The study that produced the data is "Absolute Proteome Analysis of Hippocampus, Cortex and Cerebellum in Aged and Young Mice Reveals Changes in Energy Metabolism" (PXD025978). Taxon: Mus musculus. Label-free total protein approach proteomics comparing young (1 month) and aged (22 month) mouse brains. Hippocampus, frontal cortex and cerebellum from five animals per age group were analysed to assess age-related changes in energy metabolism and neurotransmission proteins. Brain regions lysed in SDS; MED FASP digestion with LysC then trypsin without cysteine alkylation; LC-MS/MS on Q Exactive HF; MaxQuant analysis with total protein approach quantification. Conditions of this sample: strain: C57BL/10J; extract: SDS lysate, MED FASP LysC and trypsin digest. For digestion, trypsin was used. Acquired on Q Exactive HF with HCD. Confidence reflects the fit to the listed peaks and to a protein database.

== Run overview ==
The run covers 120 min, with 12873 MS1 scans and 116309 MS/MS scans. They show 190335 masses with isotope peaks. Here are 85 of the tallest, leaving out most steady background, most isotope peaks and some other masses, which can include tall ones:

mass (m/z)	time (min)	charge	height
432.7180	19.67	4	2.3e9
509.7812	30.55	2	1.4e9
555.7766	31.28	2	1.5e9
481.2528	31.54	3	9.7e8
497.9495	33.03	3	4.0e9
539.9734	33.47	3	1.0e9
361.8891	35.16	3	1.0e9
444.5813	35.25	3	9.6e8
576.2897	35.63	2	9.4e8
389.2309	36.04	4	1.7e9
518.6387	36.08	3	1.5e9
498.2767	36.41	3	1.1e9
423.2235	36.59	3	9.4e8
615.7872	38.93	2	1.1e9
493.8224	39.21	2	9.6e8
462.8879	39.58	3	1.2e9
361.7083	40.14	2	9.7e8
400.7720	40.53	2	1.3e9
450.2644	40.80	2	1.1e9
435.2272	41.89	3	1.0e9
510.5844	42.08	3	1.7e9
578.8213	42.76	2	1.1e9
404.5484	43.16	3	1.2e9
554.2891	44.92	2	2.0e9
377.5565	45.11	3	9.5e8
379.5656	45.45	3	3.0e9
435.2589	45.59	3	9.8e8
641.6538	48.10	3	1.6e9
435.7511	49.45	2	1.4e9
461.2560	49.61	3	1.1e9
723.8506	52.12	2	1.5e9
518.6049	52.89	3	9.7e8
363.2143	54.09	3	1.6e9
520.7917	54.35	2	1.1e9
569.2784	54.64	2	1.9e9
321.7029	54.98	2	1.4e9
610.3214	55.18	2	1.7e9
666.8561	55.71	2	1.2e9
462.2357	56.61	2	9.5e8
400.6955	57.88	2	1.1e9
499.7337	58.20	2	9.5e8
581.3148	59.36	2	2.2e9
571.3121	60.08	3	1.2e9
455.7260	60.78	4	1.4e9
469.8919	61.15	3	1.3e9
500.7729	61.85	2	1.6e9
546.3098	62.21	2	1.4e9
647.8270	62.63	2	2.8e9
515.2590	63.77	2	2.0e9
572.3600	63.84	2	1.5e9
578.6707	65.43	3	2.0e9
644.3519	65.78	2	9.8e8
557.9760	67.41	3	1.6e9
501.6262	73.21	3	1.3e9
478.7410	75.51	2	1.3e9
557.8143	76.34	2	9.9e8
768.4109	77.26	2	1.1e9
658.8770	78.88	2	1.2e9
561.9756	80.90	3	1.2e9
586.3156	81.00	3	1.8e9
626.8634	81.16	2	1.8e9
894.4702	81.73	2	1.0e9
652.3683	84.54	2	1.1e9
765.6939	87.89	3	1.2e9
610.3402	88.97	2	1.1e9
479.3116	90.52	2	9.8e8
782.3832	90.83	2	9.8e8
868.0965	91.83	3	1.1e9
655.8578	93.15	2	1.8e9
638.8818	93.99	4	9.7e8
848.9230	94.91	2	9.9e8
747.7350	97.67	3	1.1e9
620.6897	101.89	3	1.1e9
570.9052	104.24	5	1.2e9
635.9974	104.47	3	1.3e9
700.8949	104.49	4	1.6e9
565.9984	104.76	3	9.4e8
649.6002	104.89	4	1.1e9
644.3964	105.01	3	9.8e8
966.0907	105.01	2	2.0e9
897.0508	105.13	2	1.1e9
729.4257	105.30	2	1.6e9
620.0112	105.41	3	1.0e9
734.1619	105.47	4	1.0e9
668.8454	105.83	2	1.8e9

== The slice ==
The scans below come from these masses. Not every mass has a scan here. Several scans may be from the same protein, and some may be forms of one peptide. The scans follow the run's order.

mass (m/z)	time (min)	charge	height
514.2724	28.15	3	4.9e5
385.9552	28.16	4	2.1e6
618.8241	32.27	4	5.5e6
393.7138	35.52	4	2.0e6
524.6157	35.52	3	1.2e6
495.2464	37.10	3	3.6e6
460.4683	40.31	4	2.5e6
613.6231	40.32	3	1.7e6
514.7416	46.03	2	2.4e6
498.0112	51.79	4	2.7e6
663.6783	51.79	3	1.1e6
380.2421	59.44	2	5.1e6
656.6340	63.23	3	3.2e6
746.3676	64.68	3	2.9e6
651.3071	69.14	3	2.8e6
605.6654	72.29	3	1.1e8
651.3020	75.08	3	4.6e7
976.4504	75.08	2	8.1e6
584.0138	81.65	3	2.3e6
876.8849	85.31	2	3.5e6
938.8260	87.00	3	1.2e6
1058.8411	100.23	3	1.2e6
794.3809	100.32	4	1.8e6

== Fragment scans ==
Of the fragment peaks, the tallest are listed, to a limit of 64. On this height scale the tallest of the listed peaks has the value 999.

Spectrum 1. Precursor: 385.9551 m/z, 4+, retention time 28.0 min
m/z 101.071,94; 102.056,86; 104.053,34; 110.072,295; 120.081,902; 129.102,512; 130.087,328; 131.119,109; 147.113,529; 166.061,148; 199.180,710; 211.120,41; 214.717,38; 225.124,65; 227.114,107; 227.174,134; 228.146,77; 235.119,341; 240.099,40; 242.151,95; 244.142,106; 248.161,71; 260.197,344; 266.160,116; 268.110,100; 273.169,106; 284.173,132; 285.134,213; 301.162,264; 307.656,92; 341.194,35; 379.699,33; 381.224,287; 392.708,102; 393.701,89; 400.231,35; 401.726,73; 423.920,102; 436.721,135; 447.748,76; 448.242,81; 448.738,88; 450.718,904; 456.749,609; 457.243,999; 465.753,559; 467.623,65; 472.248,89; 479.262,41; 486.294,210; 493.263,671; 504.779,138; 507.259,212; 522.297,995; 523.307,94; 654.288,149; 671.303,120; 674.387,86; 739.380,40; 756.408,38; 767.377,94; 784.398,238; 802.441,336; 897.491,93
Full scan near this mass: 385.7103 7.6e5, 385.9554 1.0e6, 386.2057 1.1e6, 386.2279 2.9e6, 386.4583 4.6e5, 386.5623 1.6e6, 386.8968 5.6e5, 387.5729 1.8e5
Likeliest peptide: GERRDTANLFPHK (0.99)
Source protein: Ceruloplasmin (Cp, Q61147)
Labelled peaks: 102.056 = immonium E, 110.072 = immonium H, 120.081 = immonium F, 129.102 = y1-H2O, 130.087 = y1-NH3, 147.113 = y1, 266.160 = y2-H2O, 284.173 = y2, 307.656 = b5^2, 381.224 = y3, 393.701 = b7^2, 450.718 = b8^2, 507.259 = b9^2

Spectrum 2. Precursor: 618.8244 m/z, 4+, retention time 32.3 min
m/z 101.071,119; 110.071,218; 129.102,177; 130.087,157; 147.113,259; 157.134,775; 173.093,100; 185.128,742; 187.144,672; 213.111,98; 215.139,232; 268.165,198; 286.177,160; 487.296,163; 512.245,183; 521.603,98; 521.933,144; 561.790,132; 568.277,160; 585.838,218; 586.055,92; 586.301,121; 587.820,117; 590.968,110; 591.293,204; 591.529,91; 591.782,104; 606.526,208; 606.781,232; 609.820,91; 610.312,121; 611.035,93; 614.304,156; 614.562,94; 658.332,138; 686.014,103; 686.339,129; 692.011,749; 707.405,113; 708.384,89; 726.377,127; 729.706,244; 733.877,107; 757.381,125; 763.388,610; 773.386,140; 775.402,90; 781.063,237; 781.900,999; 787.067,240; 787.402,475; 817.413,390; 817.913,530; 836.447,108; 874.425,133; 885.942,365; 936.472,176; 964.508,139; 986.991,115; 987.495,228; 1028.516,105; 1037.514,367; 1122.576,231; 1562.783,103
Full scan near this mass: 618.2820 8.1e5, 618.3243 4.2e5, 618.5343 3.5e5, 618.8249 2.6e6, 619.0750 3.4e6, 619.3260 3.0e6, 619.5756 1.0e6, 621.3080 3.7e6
Likeliest peptide: IATITTTHAPSQQGTQETRTTTK (0.99)
Source protein: Membrane-associated guanylate kinase, WW and PDZ domain-containing protein 1 (Magi1, Q6RHR9)
Labelled peaks: 101.071 = immonium Q, 110.071 = immonium H, 129.102 = y1-H2O, 130.087 = y1-NH3, 147.113 = y1, 157.134 = a2, 173.093 = internal AT, 185.128 = b2, 187.144 = internal TI-CO, 215.139 = internal TI, 268.165 = b3-H2O, 286.177 = b3, 521.603 = y14^3, 521.933 = y14^3 isotope, 561.790 = y10^2, 590.968 = y16^3, 614.562 = parent-NH3^4, 658.332 = y18^3, 692.011 = y19^3, 707.405 = y6, 729.706 = y20^3, 763.388 = y21^3, 773.386 = y14-NH3^2, 781.900 = y14^2, 787.067 = y22^3, 787.402 = y22^3 isotope, 817.413 = y15^2, 817.913 = y15^2 isotope, 836.447 = y7, 885.942 = y16^2, 936.472 = y17^2, 964.508 = y8, 986.991 = y18^2, 987.495 = y18^2 isotope, 1028.516 = y19-H2O^2, 1037.514 = y19^2, 1122.576 = y10, 1562.783 = y14

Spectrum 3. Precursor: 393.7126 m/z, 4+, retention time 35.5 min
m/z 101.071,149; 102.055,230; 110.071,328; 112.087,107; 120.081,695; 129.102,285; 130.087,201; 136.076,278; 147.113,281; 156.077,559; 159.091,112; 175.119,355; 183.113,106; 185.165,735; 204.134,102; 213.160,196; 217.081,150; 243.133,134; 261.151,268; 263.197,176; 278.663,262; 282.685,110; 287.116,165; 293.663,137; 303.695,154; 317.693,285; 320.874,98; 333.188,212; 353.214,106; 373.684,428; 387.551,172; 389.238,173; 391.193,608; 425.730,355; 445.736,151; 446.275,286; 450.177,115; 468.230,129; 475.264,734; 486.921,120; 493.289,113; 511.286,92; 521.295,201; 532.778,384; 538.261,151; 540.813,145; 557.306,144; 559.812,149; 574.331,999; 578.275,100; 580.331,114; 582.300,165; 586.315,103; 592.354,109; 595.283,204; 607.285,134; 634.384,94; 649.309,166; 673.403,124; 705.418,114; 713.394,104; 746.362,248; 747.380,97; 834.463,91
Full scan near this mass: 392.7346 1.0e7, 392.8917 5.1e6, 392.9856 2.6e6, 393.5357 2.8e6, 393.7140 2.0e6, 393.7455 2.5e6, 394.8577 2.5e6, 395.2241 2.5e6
Likeliest peptide: IGRIIEGSPADRCGK (0.90)
Source protein: a variant or close relative of Membrane-associated guanylate kinase, WW and PDZ domain-containing protein 1 (Magi1, Q6RHR9)
Labelled peaks: 102.055 = immonium E, 112.087 = immonium R-NH3, 129.102 = y1-H2O, 130.087 = y1-NH3, 147.113 = y1, 204.134 = y2, 373.684 = y7^2, 486.921 = y14^3, 578.275 = y5, 649.309 = y6, 746.362 = y7

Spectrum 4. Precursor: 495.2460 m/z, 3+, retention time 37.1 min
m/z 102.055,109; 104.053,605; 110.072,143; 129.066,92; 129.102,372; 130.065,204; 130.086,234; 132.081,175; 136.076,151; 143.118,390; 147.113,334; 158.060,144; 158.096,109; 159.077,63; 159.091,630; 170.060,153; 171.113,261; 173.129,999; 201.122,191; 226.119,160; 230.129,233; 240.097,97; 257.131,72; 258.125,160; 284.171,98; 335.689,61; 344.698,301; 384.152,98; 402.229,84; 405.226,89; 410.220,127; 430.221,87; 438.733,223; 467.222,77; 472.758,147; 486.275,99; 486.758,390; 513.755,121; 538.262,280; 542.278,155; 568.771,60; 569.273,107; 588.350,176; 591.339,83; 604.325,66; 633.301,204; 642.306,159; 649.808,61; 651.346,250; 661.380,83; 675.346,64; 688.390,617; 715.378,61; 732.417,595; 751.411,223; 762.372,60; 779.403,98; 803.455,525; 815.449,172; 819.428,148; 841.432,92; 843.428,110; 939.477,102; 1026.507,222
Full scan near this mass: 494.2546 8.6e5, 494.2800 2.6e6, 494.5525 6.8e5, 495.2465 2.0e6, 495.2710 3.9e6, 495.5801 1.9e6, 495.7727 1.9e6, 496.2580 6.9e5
Likeliest peptide: SIEQSGMYGVREK (0.99)
Source protein: Protein CEBPZOS (Cebpzos, Q8BTE5)
Labelled peaks: 102.055 = immonium E, 104.053 = immonium M, 129.102 = y1-H2O, 130.086 = y1-NH3, 136.076 = immonium Y, 147.113 = y1, 173.129 = a2, 201.122 = b2, 513.755 = y9^2, 569.273 = y10-NH3^2, 588.350 = y5, 633.301 = y11-H2O^2, 642.306 = y11^2, 751.411 = y6, 939.477 = y8, 1026.507 = y9

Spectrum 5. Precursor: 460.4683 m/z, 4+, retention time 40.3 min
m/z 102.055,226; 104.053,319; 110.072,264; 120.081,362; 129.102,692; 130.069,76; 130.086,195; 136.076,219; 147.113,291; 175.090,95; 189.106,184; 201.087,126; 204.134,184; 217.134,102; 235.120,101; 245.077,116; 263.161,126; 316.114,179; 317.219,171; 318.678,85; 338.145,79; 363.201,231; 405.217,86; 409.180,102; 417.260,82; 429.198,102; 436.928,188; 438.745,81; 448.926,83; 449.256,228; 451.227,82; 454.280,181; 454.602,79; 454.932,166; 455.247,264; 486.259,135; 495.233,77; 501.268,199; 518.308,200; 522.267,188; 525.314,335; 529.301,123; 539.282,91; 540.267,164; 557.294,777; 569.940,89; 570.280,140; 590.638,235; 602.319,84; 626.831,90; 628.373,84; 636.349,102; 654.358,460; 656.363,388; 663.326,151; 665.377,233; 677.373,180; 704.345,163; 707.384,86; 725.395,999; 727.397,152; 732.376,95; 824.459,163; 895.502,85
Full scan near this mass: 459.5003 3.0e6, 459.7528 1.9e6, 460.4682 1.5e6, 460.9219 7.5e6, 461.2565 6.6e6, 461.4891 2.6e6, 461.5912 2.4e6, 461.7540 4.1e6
Likeliest peptide: MAYREYTDGSFTNRK (0.90)
Source protein: Ceruloplasmin (Cp, Q61147)
Labelled peaks: 102.055 = immonium E, 104.053 = immonium M, 120.081 = immonium F, 129.102 = y1-H2O, 130.086 = y1-NH3, 136.076 = immonium Y, 147.113 = y1, 175.090 = a2, 405.217 = y7^2, 417.260 = y3, 518.308 = y4, 569.940 = y14^3, 570.280 = y14^3 isotope, 665.377 = y5
Further peaks fit a co-eluting peptide: KLDEAVAEAHLGK (3+, m/z 460.92): 204.134 = y2, 317.219 = y3, 454.280 = y4, 486.259 = b4, 525.314 = y5, 557.294 = b5, 654.358 = y6, 656.363 = b6, 725.395 = y7, 727.397 = b7, 824.459 = y8, 895.502 = y9

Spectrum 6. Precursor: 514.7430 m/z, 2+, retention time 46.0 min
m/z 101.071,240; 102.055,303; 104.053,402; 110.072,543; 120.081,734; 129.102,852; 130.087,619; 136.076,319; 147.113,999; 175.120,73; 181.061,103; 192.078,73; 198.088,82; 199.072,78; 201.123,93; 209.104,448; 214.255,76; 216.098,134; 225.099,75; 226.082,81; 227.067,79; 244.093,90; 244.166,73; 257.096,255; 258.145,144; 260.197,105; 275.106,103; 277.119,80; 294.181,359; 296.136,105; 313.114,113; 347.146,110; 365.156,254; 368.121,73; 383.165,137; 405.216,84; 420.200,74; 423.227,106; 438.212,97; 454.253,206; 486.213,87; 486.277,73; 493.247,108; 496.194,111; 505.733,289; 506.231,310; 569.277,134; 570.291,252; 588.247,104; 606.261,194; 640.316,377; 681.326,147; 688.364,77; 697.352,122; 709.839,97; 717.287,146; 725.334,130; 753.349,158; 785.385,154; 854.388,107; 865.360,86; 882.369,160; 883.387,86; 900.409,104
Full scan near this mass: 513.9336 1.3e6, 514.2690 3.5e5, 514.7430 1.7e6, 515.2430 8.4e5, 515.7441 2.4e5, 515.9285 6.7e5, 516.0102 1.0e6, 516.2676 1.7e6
Likeliest peptide: QDSQFEFK (0.90)
Source protein: Membrane-associated guanylate kinase, WW and PDZ domain-containing protein 1 (Magi1, Q6RHR9)
Labelled peaks: 101.071 = a1, 102.055 = immonium E, 120.081 = immonium F, 129.102 = y1-H2O, 130.087 = y1-NH3, 147.113 = y1, 216.098 = a2, 226.082 = b2-H2O, 227.067 = b2-NH3, 244.093 = b2, 277.119 = internal FE, 294.181 = y2, 313.114 = b3-H2O, 405.216 = y3-H2O, 423.227 = y3, 505.733 = parent-H2O^2, 506.231 = parent-NH3^2, 570.291 = y4, 588.247 = b5-H2O, 606.261 = b5, 681.326 = y5-NH3, 717.287 = b6-H2O, 785.385 = y6, 882.369 = b7, 883.387 = y7-NH3, 900.409 = y7

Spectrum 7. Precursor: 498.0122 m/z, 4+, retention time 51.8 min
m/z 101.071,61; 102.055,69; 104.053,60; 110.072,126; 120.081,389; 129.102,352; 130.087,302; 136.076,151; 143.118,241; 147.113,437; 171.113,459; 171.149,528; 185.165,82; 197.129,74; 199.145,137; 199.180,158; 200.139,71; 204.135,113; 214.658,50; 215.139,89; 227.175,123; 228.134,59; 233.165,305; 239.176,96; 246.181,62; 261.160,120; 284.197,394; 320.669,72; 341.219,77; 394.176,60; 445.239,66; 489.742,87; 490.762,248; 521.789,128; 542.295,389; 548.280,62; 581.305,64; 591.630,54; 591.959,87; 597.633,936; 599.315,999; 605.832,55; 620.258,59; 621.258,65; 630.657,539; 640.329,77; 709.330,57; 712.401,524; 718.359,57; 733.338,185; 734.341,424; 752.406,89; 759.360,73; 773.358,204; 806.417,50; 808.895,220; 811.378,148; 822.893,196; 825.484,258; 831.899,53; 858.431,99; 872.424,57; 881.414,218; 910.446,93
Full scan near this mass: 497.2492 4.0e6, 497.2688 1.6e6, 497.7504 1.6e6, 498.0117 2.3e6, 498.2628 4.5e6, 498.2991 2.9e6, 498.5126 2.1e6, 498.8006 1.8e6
Likeliest peptide: VVYRQFTDSSFREQVK (0.90)
Source protein: Ceruloplasmin (Cp, Q61147)
Labelled peaks: 101.071 = immonium Q, 102.055 = immonium E, 120.081 = immonium F, 129.102 = y1-H2O, 130.087 = y1-NH3, 136.076 = immonium Y, 147.113 = y1, 171.149 = a2, 199.145 = b2, 246.181 = y2, 490.762 = y8^2, 548.280 = y9^2, 597.633 = y14^3, 630.657 = y15^3, 872.424 = b14^2
Further peaks fit a co-eluting peptide: AVILGPPGSGK (2+, m/z 498.30): 171.113 = b2, 204.135 = y2, 284.197 = b3, 445.239 = y5, 542.295 = y6, 599.315 = y7, 712.401 = y8, 825.484 = y9

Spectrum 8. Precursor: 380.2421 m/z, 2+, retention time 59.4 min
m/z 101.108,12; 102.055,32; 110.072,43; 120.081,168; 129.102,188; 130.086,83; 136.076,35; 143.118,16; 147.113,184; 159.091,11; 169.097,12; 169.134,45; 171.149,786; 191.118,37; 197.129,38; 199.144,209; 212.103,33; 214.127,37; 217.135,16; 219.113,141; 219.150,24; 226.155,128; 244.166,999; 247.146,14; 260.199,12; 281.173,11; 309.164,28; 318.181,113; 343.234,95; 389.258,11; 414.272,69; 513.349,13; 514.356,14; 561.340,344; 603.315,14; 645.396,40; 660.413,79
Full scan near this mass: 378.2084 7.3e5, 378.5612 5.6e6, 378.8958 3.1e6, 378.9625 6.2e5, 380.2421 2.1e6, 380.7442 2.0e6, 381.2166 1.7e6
Likeliest peptide: VVFAVPK (0.99)
Source protein: Membrane-associated guanylate kinase, WW and PDZ domain-containing protein 1 (Magi1, Q6RHR9)
Labelled peaks: 101.108 = immonium K, 120.081 = immonium F, 129.102 = y1-H2O, 130.086 = y1-NH3, 147.113 = y1, 169.134 = internal VP-CO, 171.149 = a2, 191.118 = internal FA-CO, 197.129 = internal VP, 199.144 = b2, 219.113 = internal FA, 219.150 = internal VF-CO, 226.155 = y2-H2O, 244.166 = y2, 247.146 = internal VF, 281.173 = y5^2, 318.181 = internal VFA, 343.234 = y3, 414.272 = y4, 561.340 = y5, 660.413 = y6

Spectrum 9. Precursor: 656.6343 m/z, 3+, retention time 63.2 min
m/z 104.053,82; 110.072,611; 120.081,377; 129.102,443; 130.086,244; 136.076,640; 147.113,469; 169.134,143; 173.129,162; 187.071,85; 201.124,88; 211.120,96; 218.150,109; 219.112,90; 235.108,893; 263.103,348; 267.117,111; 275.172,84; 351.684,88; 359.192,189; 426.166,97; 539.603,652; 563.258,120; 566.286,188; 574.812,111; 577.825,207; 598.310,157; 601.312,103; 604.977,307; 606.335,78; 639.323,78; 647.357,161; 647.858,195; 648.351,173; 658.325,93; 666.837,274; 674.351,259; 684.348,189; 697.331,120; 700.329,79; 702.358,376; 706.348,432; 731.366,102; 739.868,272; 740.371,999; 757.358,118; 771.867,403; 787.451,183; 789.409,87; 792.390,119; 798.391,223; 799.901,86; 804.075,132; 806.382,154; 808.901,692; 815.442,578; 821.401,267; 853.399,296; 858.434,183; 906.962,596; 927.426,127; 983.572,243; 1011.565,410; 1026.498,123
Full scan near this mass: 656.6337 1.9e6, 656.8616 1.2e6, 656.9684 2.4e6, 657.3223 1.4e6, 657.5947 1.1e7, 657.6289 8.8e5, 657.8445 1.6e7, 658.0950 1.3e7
Likeliest peptide: DFYMTDSISRASQTM[Oxidation]AK (0.90)
Source protein: NADH-ubiquinone oxidoreductase 75 kDa subunit, mitochondrial (Ndufs1, Q91VD9)
Labelled peaks: 104.053 = immonium M, 120.081 = immonium F, 129.102 = y1-H2O, 130.086 = y1-NH3, 136.076 = immonium Y, 147.113 = y1, 201.124 = y2-NH3, 218.150 = y2, 235.108 = a2, 263.103 = b2, 426.166 = b3, 598.310 = y11^2, 674.351 = y13-CH4SO^2, 706.348 = y13^2, 739.868 = y14-CH4SO^2, 771.867 = y14^2, 821.401 = y15-CH4SO^2, 853.399 = y15^2
Further peaks fit a co-eluting peptide: ARPEFTLPVHFYGRVEHTSQGAK (4+, m/z 657.59): 275.172 = y3, 601.312 = b5, 702.358 = b6, 815.442 = b7, 1011.565 = b9

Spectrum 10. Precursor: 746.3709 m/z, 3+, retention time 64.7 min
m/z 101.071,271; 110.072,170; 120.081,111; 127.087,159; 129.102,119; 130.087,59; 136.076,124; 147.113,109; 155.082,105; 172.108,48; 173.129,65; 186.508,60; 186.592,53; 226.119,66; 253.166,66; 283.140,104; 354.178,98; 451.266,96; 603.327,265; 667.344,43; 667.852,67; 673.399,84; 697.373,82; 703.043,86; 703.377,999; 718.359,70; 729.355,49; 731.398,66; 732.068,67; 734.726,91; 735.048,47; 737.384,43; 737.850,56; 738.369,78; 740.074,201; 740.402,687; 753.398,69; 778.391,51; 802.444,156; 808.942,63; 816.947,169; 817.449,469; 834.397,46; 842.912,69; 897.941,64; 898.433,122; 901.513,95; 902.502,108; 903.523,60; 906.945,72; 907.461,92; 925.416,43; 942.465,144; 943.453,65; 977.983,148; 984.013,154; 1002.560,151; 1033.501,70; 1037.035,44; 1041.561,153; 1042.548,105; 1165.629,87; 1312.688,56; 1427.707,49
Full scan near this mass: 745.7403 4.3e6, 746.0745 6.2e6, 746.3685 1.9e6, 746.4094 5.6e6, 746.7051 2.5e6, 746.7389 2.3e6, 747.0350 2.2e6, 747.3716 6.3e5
Likeliest peptide: GPQAAQEQDFYTVELERGAK (0.99)
Source protein: Membrane-associated guanylate kinase, WW and PDZ domain-containing protein 1 (Magi1, Q6RHR9)
Labelled peaks: 101.071 = immonium Q, 120.081 = immonium F, 127.087 = a2, 129.102 = y1-H2O, 130.087 = y1-NH3, 136.076 = immonium Y, 147.113 = y1, 155.082 = b2, 283.140 = b3, 354.178 = b4, 451.266 = y8^2, 673.399 = y6, 778.391 = y13^2, 802.444 = y7, 834.397 = y14-NH3^2, 842.912 = y14^2, 897.941 = y15-H2O^2, 898.433 = y15-NH3^2, 901.513 = y8, 906.945 = y15^2, 925.416 = b9, 942.465 = y16^2, 977.983 = y17^2, 1002.560 = y9, 1033.501 = y18-NH3^2, 1165.629 = y10, 1312.688 = y11, 1427.707 = y12

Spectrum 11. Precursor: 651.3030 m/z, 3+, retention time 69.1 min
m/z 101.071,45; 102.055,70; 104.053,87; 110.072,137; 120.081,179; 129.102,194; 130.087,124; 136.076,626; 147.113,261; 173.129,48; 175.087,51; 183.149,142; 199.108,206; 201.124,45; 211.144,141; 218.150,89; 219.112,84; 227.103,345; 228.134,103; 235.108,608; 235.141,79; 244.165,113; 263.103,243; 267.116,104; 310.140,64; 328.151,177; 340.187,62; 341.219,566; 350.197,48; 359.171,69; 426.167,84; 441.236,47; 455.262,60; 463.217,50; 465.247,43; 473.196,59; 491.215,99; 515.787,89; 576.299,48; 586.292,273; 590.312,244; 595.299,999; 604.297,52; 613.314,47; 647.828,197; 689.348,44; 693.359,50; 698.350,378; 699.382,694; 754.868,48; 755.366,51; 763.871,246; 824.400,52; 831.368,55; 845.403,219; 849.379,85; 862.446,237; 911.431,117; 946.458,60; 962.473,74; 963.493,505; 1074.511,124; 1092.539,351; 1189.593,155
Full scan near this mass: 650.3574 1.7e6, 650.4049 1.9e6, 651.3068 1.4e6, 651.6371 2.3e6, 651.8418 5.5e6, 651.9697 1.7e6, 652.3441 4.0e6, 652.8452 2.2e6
Compared with scan 9, the neutral mass is about 15.99 Da lighter. The peaks in common include that scan's b2, b3, y1 and y2. Moved by the same mass, divided by the ion's charge: that scan's y11^2 to 590.312, y13^2 to 698.350, y14^2 to 763.871, y15^2 to 845.403.
Likeliest peptide: DFYMTDSISRASQTMAK (0.90)
Source protein: NADH-ubiquinone oxidoreductase 75 kDa subunit, mitochondrial (Ndufs1, Q91VD9)
Labelled peaks: 101.071 = immonium Q, 104.053 = immonium M, 120.081 = immonium F, 129.102 = y1-H2O, 130.087 = y1-NH3, 136.076 = immonium Y, 147.113 = y1, 201.124 = y2-NH3, 218.150 = y2, 235.108 = a2, 263.103 = b2, 426.167 = b3, 590.312 = y11^2, 647.828 = y12^2, 689.348 = y13-H2O^2, 698.350 = y13^2, 754.868 = y14-H2O^2, 755.366 = y14-H2O^2 isotope, 763.871 = y14^2, 845.403 = y15^2, 962.473 = y9-NH3
Further peaks fit a co-eluting peptide: IPETYPFNPPK (2+, m/z 651.84): 211.144 = b2, 244.165 = y2, 340.187 = b3, 341.219 = y3, 441.236 = b4, 455.262 = y4, 604.297 = b5, 699.382 = y6, 862.446 = y7, 963.493 = y8, 1092.539 = y9, 1189.593 = y10

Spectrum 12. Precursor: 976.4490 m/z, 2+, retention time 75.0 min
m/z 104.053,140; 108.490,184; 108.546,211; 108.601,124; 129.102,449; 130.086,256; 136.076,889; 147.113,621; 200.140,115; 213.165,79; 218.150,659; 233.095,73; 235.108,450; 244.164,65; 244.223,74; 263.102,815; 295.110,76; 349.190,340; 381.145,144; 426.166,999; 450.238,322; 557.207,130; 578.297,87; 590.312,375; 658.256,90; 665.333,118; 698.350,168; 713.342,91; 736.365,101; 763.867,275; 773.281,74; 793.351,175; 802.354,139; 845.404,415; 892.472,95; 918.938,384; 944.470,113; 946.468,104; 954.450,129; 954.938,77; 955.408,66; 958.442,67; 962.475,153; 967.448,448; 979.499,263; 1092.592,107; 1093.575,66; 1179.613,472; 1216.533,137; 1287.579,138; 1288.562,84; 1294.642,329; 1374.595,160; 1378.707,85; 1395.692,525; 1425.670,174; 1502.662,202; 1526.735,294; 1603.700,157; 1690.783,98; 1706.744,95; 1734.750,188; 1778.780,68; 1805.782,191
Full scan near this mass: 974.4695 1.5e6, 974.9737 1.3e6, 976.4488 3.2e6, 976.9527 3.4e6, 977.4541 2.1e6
Same neutral mass as scan 11, in a different charge state, but 6 min later. Recurring here: scan 11's b2, b3, y1, y2, y11^2, y13^2, y14^2 and y15^2.
Likeliest peptide: DFYMTDSISRASQTMAK (0.99)
Source protein: NADH-ubiquinone oxidoreductase 75 kDa subunit, mitochondrial (Ndufs1, Q91VD9)
Labelled peaks: 104.053 = immonium M, 129.102 = y1-H2O, 130.086 = y1-NH3, 136.076 = immonium Y, 147.113 = y1, 200.140 = y2-H2O, 218.150 = y2, 233.095 = internal MT, 235.108 = a2, 263.102 = b2, 295.110 = internal YM, 349.190 = y3, 426.166 = b3, 450.238 = y4, 557.207 = b4, 578.297 = y5, 590.312 = y11^2, 658.256 = b5, 665.333 = y6, 698.350 = y13^2, 736.365 = y7, 763.867 = y14^2, 773.281 = b6, 793.351 = b14-H2O^2, 802.354 = b14^2, 845.404 = y15^2, 892.472 = y8, 918.938 = y16^2, 962.475 = y9-NH3, 967.448 = parent-H2O^2, 979.499 = y9, 1092.592 = y10, 1179.613 = y11, 1216.533 = b10, 1287.579 = b11, 1294.642 = y12, 1374.595 = b12, 1395.692 = y13, 1502.662 = b13, 1526.735 = y14, 1603.700 = b14, 1706.744 = a15, 1734.750 = b15, 1805.782 = b16

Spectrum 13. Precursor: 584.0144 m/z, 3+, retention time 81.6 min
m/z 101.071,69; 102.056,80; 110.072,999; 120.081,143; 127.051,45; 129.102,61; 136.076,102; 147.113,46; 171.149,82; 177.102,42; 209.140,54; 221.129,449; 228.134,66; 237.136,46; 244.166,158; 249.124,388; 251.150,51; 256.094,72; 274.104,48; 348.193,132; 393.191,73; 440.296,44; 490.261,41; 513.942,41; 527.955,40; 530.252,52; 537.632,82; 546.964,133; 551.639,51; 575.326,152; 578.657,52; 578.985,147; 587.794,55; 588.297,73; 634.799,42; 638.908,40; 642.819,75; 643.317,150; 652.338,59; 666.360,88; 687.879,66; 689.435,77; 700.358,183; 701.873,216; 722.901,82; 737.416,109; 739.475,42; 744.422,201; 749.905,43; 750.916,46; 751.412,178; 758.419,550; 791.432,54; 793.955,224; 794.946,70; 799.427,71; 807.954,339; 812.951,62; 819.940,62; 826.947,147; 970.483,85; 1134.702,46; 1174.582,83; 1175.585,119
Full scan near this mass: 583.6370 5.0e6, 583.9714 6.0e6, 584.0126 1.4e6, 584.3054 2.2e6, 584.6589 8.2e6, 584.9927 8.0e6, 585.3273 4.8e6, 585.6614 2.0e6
Likeliest peptide: GSEVTLLVQRGGLPVPK (0.90)
Source protein: Membrane-associated guanylate kinase, WW and PDZ domain-containing protein 1 (Magi1, Q6RHR9)
Labelled peaks: 101.071 = immonium Q, 102.056 = immonium E, 127.051 = b2-H2O, 129.102 = y1-H2O, 147.113 = y1, 244.166 = y2, 256.094 = b3-H2O, 274.104 = b3, 638.908 = y12^2, 689.435 = y13^2, 793.955 = b16-NH3^2

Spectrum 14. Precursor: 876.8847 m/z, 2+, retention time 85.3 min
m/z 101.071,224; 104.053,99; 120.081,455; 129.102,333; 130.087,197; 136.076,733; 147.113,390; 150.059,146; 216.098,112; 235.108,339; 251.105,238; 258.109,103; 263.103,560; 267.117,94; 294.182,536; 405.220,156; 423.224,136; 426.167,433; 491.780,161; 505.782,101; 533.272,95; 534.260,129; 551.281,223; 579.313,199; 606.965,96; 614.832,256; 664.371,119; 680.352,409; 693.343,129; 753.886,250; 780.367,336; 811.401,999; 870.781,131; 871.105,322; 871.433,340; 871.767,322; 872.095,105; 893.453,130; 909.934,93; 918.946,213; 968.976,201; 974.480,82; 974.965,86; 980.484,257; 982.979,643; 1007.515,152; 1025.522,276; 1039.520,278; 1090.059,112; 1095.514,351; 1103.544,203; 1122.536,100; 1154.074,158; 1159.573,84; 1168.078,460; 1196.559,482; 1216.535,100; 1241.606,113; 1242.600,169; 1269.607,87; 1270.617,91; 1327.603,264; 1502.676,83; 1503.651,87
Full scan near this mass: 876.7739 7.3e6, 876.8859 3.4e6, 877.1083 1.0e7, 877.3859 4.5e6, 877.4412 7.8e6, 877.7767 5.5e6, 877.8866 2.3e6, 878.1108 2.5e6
Compared with scan 12, this peptide measures about 199.13 Da lighter. Recurring here: that scan's b2, b3, b10 and b13. Shifted by that mass: that scan's y3 to 150.059 (y1 here), y4 to 251.105 (y2 here), y8 to 693.343 (y6 here), y9 to 780.367 (y7 here), y10 to 893.453 (y8 here).
Likeliest peptide: DFYMTDSISRASQTM (0.99)
Source protein: NADH-ubiquinone oxidoreductase 75 kDa subunit, mitochondrial (Ndufs1, Q91VD9)
Labelled peaks: 101.071 = immonium Q, 104.053 = immonium M, 120.081 = immonium F, 136.076 = immonium Y, 150.059 = y1, 235.108 = a2, 251.105 = y2, 263.103 = b2, 426.167 = b3, 693.343 = y6, 780.367 = y7, 893.453 = y8, 980.484 = y9, 1095.514 = y10, 1196.559 = y11, 1216.535 = b10, 1327.603 = y12, 1502.676 = b13

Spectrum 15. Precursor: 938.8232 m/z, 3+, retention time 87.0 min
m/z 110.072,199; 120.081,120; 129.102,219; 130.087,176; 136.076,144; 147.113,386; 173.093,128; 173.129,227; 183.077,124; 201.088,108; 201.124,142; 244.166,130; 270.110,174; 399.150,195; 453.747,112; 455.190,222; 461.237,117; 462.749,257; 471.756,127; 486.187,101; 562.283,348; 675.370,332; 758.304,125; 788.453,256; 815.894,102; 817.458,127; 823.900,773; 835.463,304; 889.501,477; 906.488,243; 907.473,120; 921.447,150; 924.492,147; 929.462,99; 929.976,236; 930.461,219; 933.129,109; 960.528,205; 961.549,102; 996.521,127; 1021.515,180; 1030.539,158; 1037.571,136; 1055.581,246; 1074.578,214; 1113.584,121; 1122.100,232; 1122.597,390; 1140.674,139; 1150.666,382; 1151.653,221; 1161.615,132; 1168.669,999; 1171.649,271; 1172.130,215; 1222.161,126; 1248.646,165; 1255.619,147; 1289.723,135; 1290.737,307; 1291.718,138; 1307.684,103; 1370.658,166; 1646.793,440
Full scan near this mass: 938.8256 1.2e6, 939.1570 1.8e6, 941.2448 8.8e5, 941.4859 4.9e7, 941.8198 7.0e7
Likeliest peptide: EAGNTVTLRIIPGDESSNATLLTNAEK (0.99)
Source protein: Membrane-associated guanylate kinase, WW and PDZ domain-containing protein 1 (Magi1, Q6RHR9)
Labelled peaks: 129.102 = y1-H2O, 130.087 = y1-NH3, 147.113 = y1, 173.093 = a2, 173.129 = internal TV-CO, 183.077 = b2-H2O, 201.088 = b2, 201.124 = internal TV, 270.110 = internal PGD, 399.150 = internal PGDE, 455.190 = b5-H2O, 461.237 = y4, 462.749 = b9-H2O^2, 471.756 = b9^2, 486.187 = internal PGDES, 562.283 = y5, 675.370 = y6, 788.453 = y7, 823.900 = y16^2, 889.501 = y8, 924.492 = b9-H2O, 960.528 = y9, 1037.571 = b10-H2O, 1055.581 = b10, 1074.578 = y10, 1113.584 = y21-NH3^2, 1122.100 = y21^2, 1122.597 = y21^2 isotope, 1140.674 = a11, 1150.666 = b11-H2O, 1151.653 = b11-NH3, 1161.615 = y11, 1168.669 = b11, 1222.161 = y23^2, 1248.646 = y12, 1307.684 = y25^2, 1646.793 = y16

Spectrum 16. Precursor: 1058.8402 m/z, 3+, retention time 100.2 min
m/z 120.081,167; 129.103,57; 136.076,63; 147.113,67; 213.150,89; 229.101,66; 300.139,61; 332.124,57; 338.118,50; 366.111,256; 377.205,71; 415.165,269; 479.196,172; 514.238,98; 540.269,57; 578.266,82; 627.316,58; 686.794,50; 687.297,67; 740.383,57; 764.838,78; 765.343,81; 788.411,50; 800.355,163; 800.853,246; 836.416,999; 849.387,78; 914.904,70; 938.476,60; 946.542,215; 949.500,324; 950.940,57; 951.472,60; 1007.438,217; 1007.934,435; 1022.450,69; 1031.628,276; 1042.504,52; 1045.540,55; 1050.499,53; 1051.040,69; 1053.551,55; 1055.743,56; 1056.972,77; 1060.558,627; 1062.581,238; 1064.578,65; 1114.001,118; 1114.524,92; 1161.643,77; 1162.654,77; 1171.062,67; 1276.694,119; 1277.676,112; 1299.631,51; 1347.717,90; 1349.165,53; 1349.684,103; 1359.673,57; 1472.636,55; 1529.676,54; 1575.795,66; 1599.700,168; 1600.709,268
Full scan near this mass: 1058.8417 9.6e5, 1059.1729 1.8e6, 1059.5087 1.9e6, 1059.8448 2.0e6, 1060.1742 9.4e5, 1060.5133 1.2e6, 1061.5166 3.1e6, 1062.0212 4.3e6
Likeliest peptide: DCFIVYQGHHGDVGAPMADVILPGAAYTEK (0.99)
Source protein: NADH-ubiquinone oxidoreductase 75 kDa subunit, mitochondrial (Ndufs1, Q91VD9)
Labelled peaks: 120.081 = immonium F, 129.103 = y1-H2O, 136.076 = immonium Y, 147.113 = y1, 229.101 = internal PM, 300.139 = internal APM, 338.118 = a3, 366.111 = b3, 377.205 = y3, 415.165 = internal PMAD, 479.196 = b4, 540.269 = y4, 578.266 = b5, 627.316 = internal PMADVI, 686.794 = b12^2, 687.297 = b12^2 isotope, 764.838 = b14^2, 765.343 = b14^2 isotope, 788.411 = y15^2, 800.355 = b15^2, 800.853 = b15^2 isotope, 836.416 = y8, 949.500 = y9, 1007.438 = b19^2, 1007.934 = b19^2 isotope, 1045.540 = y10-NH3, 1056.972 = b20^2, 1062.581 = y10, 1161.643 = y11, 1162.654 = y11 isotope, 1276.694 = y12, 1347.717 = y13, 1575.795 = y15, 1599.700 = b15, 1600.709 = b15 isotope

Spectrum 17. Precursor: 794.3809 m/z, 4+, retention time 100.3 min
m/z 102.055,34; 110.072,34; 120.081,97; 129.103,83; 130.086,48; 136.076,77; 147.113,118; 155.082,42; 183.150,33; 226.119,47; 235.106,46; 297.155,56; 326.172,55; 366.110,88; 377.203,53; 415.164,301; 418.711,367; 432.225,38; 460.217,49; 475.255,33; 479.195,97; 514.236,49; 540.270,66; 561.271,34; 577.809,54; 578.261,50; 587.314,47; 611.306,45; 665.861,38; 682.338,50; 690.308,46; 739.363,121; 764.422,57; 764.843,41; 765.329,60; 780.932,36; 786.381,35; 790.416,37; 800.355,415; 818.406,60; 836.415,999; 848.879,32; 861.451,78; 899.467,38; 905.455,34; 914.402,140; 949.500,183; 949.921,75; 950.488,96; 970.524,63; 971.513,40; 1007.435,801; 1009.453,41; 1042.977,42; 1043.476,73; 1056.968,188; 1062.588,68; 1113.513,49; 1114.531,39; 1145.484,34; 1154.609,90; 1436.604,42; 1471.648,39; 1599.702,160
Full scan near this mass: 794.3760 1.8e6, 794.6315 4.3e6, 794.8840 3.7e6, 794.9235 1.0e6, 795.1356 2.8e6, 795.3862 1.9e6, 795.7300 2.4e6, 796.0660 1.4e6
Same neutral mass as scan 16, in a different charge state and at about the same time. Recurring here: scan 16's b19^2, b20^2, y1, y3, y4, y8, y9 and y10.
Likeliest peptide: DCFIVYQGHHGDVGAPMADVILPGAAYTEK (0.99)
Source protein: NADH-ubiquinone oxidoreductase 75 kDa subunit, mitochondrial (Ndufs1, Q91VD9)
Labelled peaks: 102.055 = immonium E, 110.072 = immonium H, 120.081 = immonium F, 129.103 = y1-H2O, 130.086 = y1-NH3, 136.076 = immonium Y, 147.113 = y1, 155.082 = internal PG, 226.119 = internal GAP, 235.106 = internal AY, 297.155 = y5-H2O^2, 366.110 = b3, 377.203 = y3, 415.164 = internal PMAD, 418.711 = y8^2, 460.217 = internal PGAAY, 475.255 = y9^2, 479.195 = b4, 514.236 = internal PMADV, 540.270 = y4, 561.271 = internal PGAAYT, 578.261 = b5, 611.306 = y5, 682.338 = y6, 739.363 = y7, 764.843 = b14^2, 800.355 = b15^2, 818.406 = y8-H2O, 836.415 = y8, 848.879 = b16^2, 914.402 = b17^2, 949.500 = y9, 949.921 = b18^2, 950.488 = y19-H2O^2, 1007.435 = b19^2, 1056.968 = b20^2, 1062.588 = y10, 1113.513 = b21^2, 1471.648 = b13, 1599.702 = b15

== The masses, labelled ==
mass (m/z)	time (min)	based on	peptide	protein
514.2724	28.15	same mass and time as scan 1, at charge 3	GERRDTANLFPHK	Cp
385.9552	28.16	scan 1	GERRDTANLFPHK	Cp
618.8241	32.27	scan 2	IATITTTHAPSQQGTQETRTTTK	Magi1
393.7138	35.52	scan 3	IGRIIEGSPADRCGK	a variant or close relative of Magi1
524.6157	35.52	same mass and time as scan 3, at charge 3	IGRIIEGSPADRCGK	a variant or close relative of Magi1
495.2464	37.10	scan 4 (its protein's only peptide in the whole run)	SIEQSGMYGVREK	Cebpzos (rests on one peptide)
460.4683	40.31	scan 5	MAYREYTDGSFTNRK	Cp
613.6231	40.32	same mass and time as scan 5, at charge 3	MAYREYTDGSFTNRK	Cp
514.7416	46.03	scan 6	QDSQFEFK	Magi1
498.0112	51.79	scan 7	VVYRQFTDSSFREQVK	Cp
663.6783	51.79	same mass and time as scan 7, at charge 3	VVYRQFTDSSFREQVK	Cp
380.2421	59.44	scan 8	VVFAVPK	Magi1
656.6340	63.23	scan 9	DFYMTDSISRASQTM[Oxidation]AK	Ndufs1
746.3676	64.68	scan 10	GPQAAQEQDFYTVELERGAK	Magi1
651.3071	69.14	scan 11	DFYMTDSISRASQTMAK	Ndufs1
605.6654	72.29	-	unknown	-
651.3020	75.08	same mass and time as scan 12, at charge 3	DFYMTDSISRASQTMAK	Ndufs1
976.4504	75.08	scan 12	DFYMTDSISRASQTMAK	Ndufs1
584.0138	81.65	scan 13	GSEVTLLVQRGGLPVPK	Magi1
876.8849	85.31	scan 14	DFYMTDSISRASQTM	Ndufs1
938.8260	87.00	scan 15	EAGNTVTLRIIPGDESSNATLLTNAEK	Magi1
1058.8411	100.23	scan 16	DCFIVYQGHHGDVGAPMADVILPGAAYTEK	Ndufs1
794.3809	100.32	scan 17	DCFIVYQGHHGDVGAPMADVILPGAAYTEK	Ndufs1

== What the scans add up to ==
- Scans 1, 5 and 7: 3 peptides of Ceruloplasmin (Cp, Q61147). These scans cover residues 422-436, 664-676 and 777-792 of its 1061 residues.
- Scans 2, 3, 6, 8, 10, 13 and 15: 7 peptides of Membrane-associated guanylate kinase, WW and PDZ domain-containing protein 1 (Magi1, Q6RHR9) or of its close relatives.
- Scans 9, 11, 12, 14, 16 and 17: 3 peptides of NADH-ubiquinone oxidoreductase 75 kDa subunit, mitochondrial (Ndufs1, Q91VD9). These scans cover residues 563-592 and 693-709 of its 727 residues.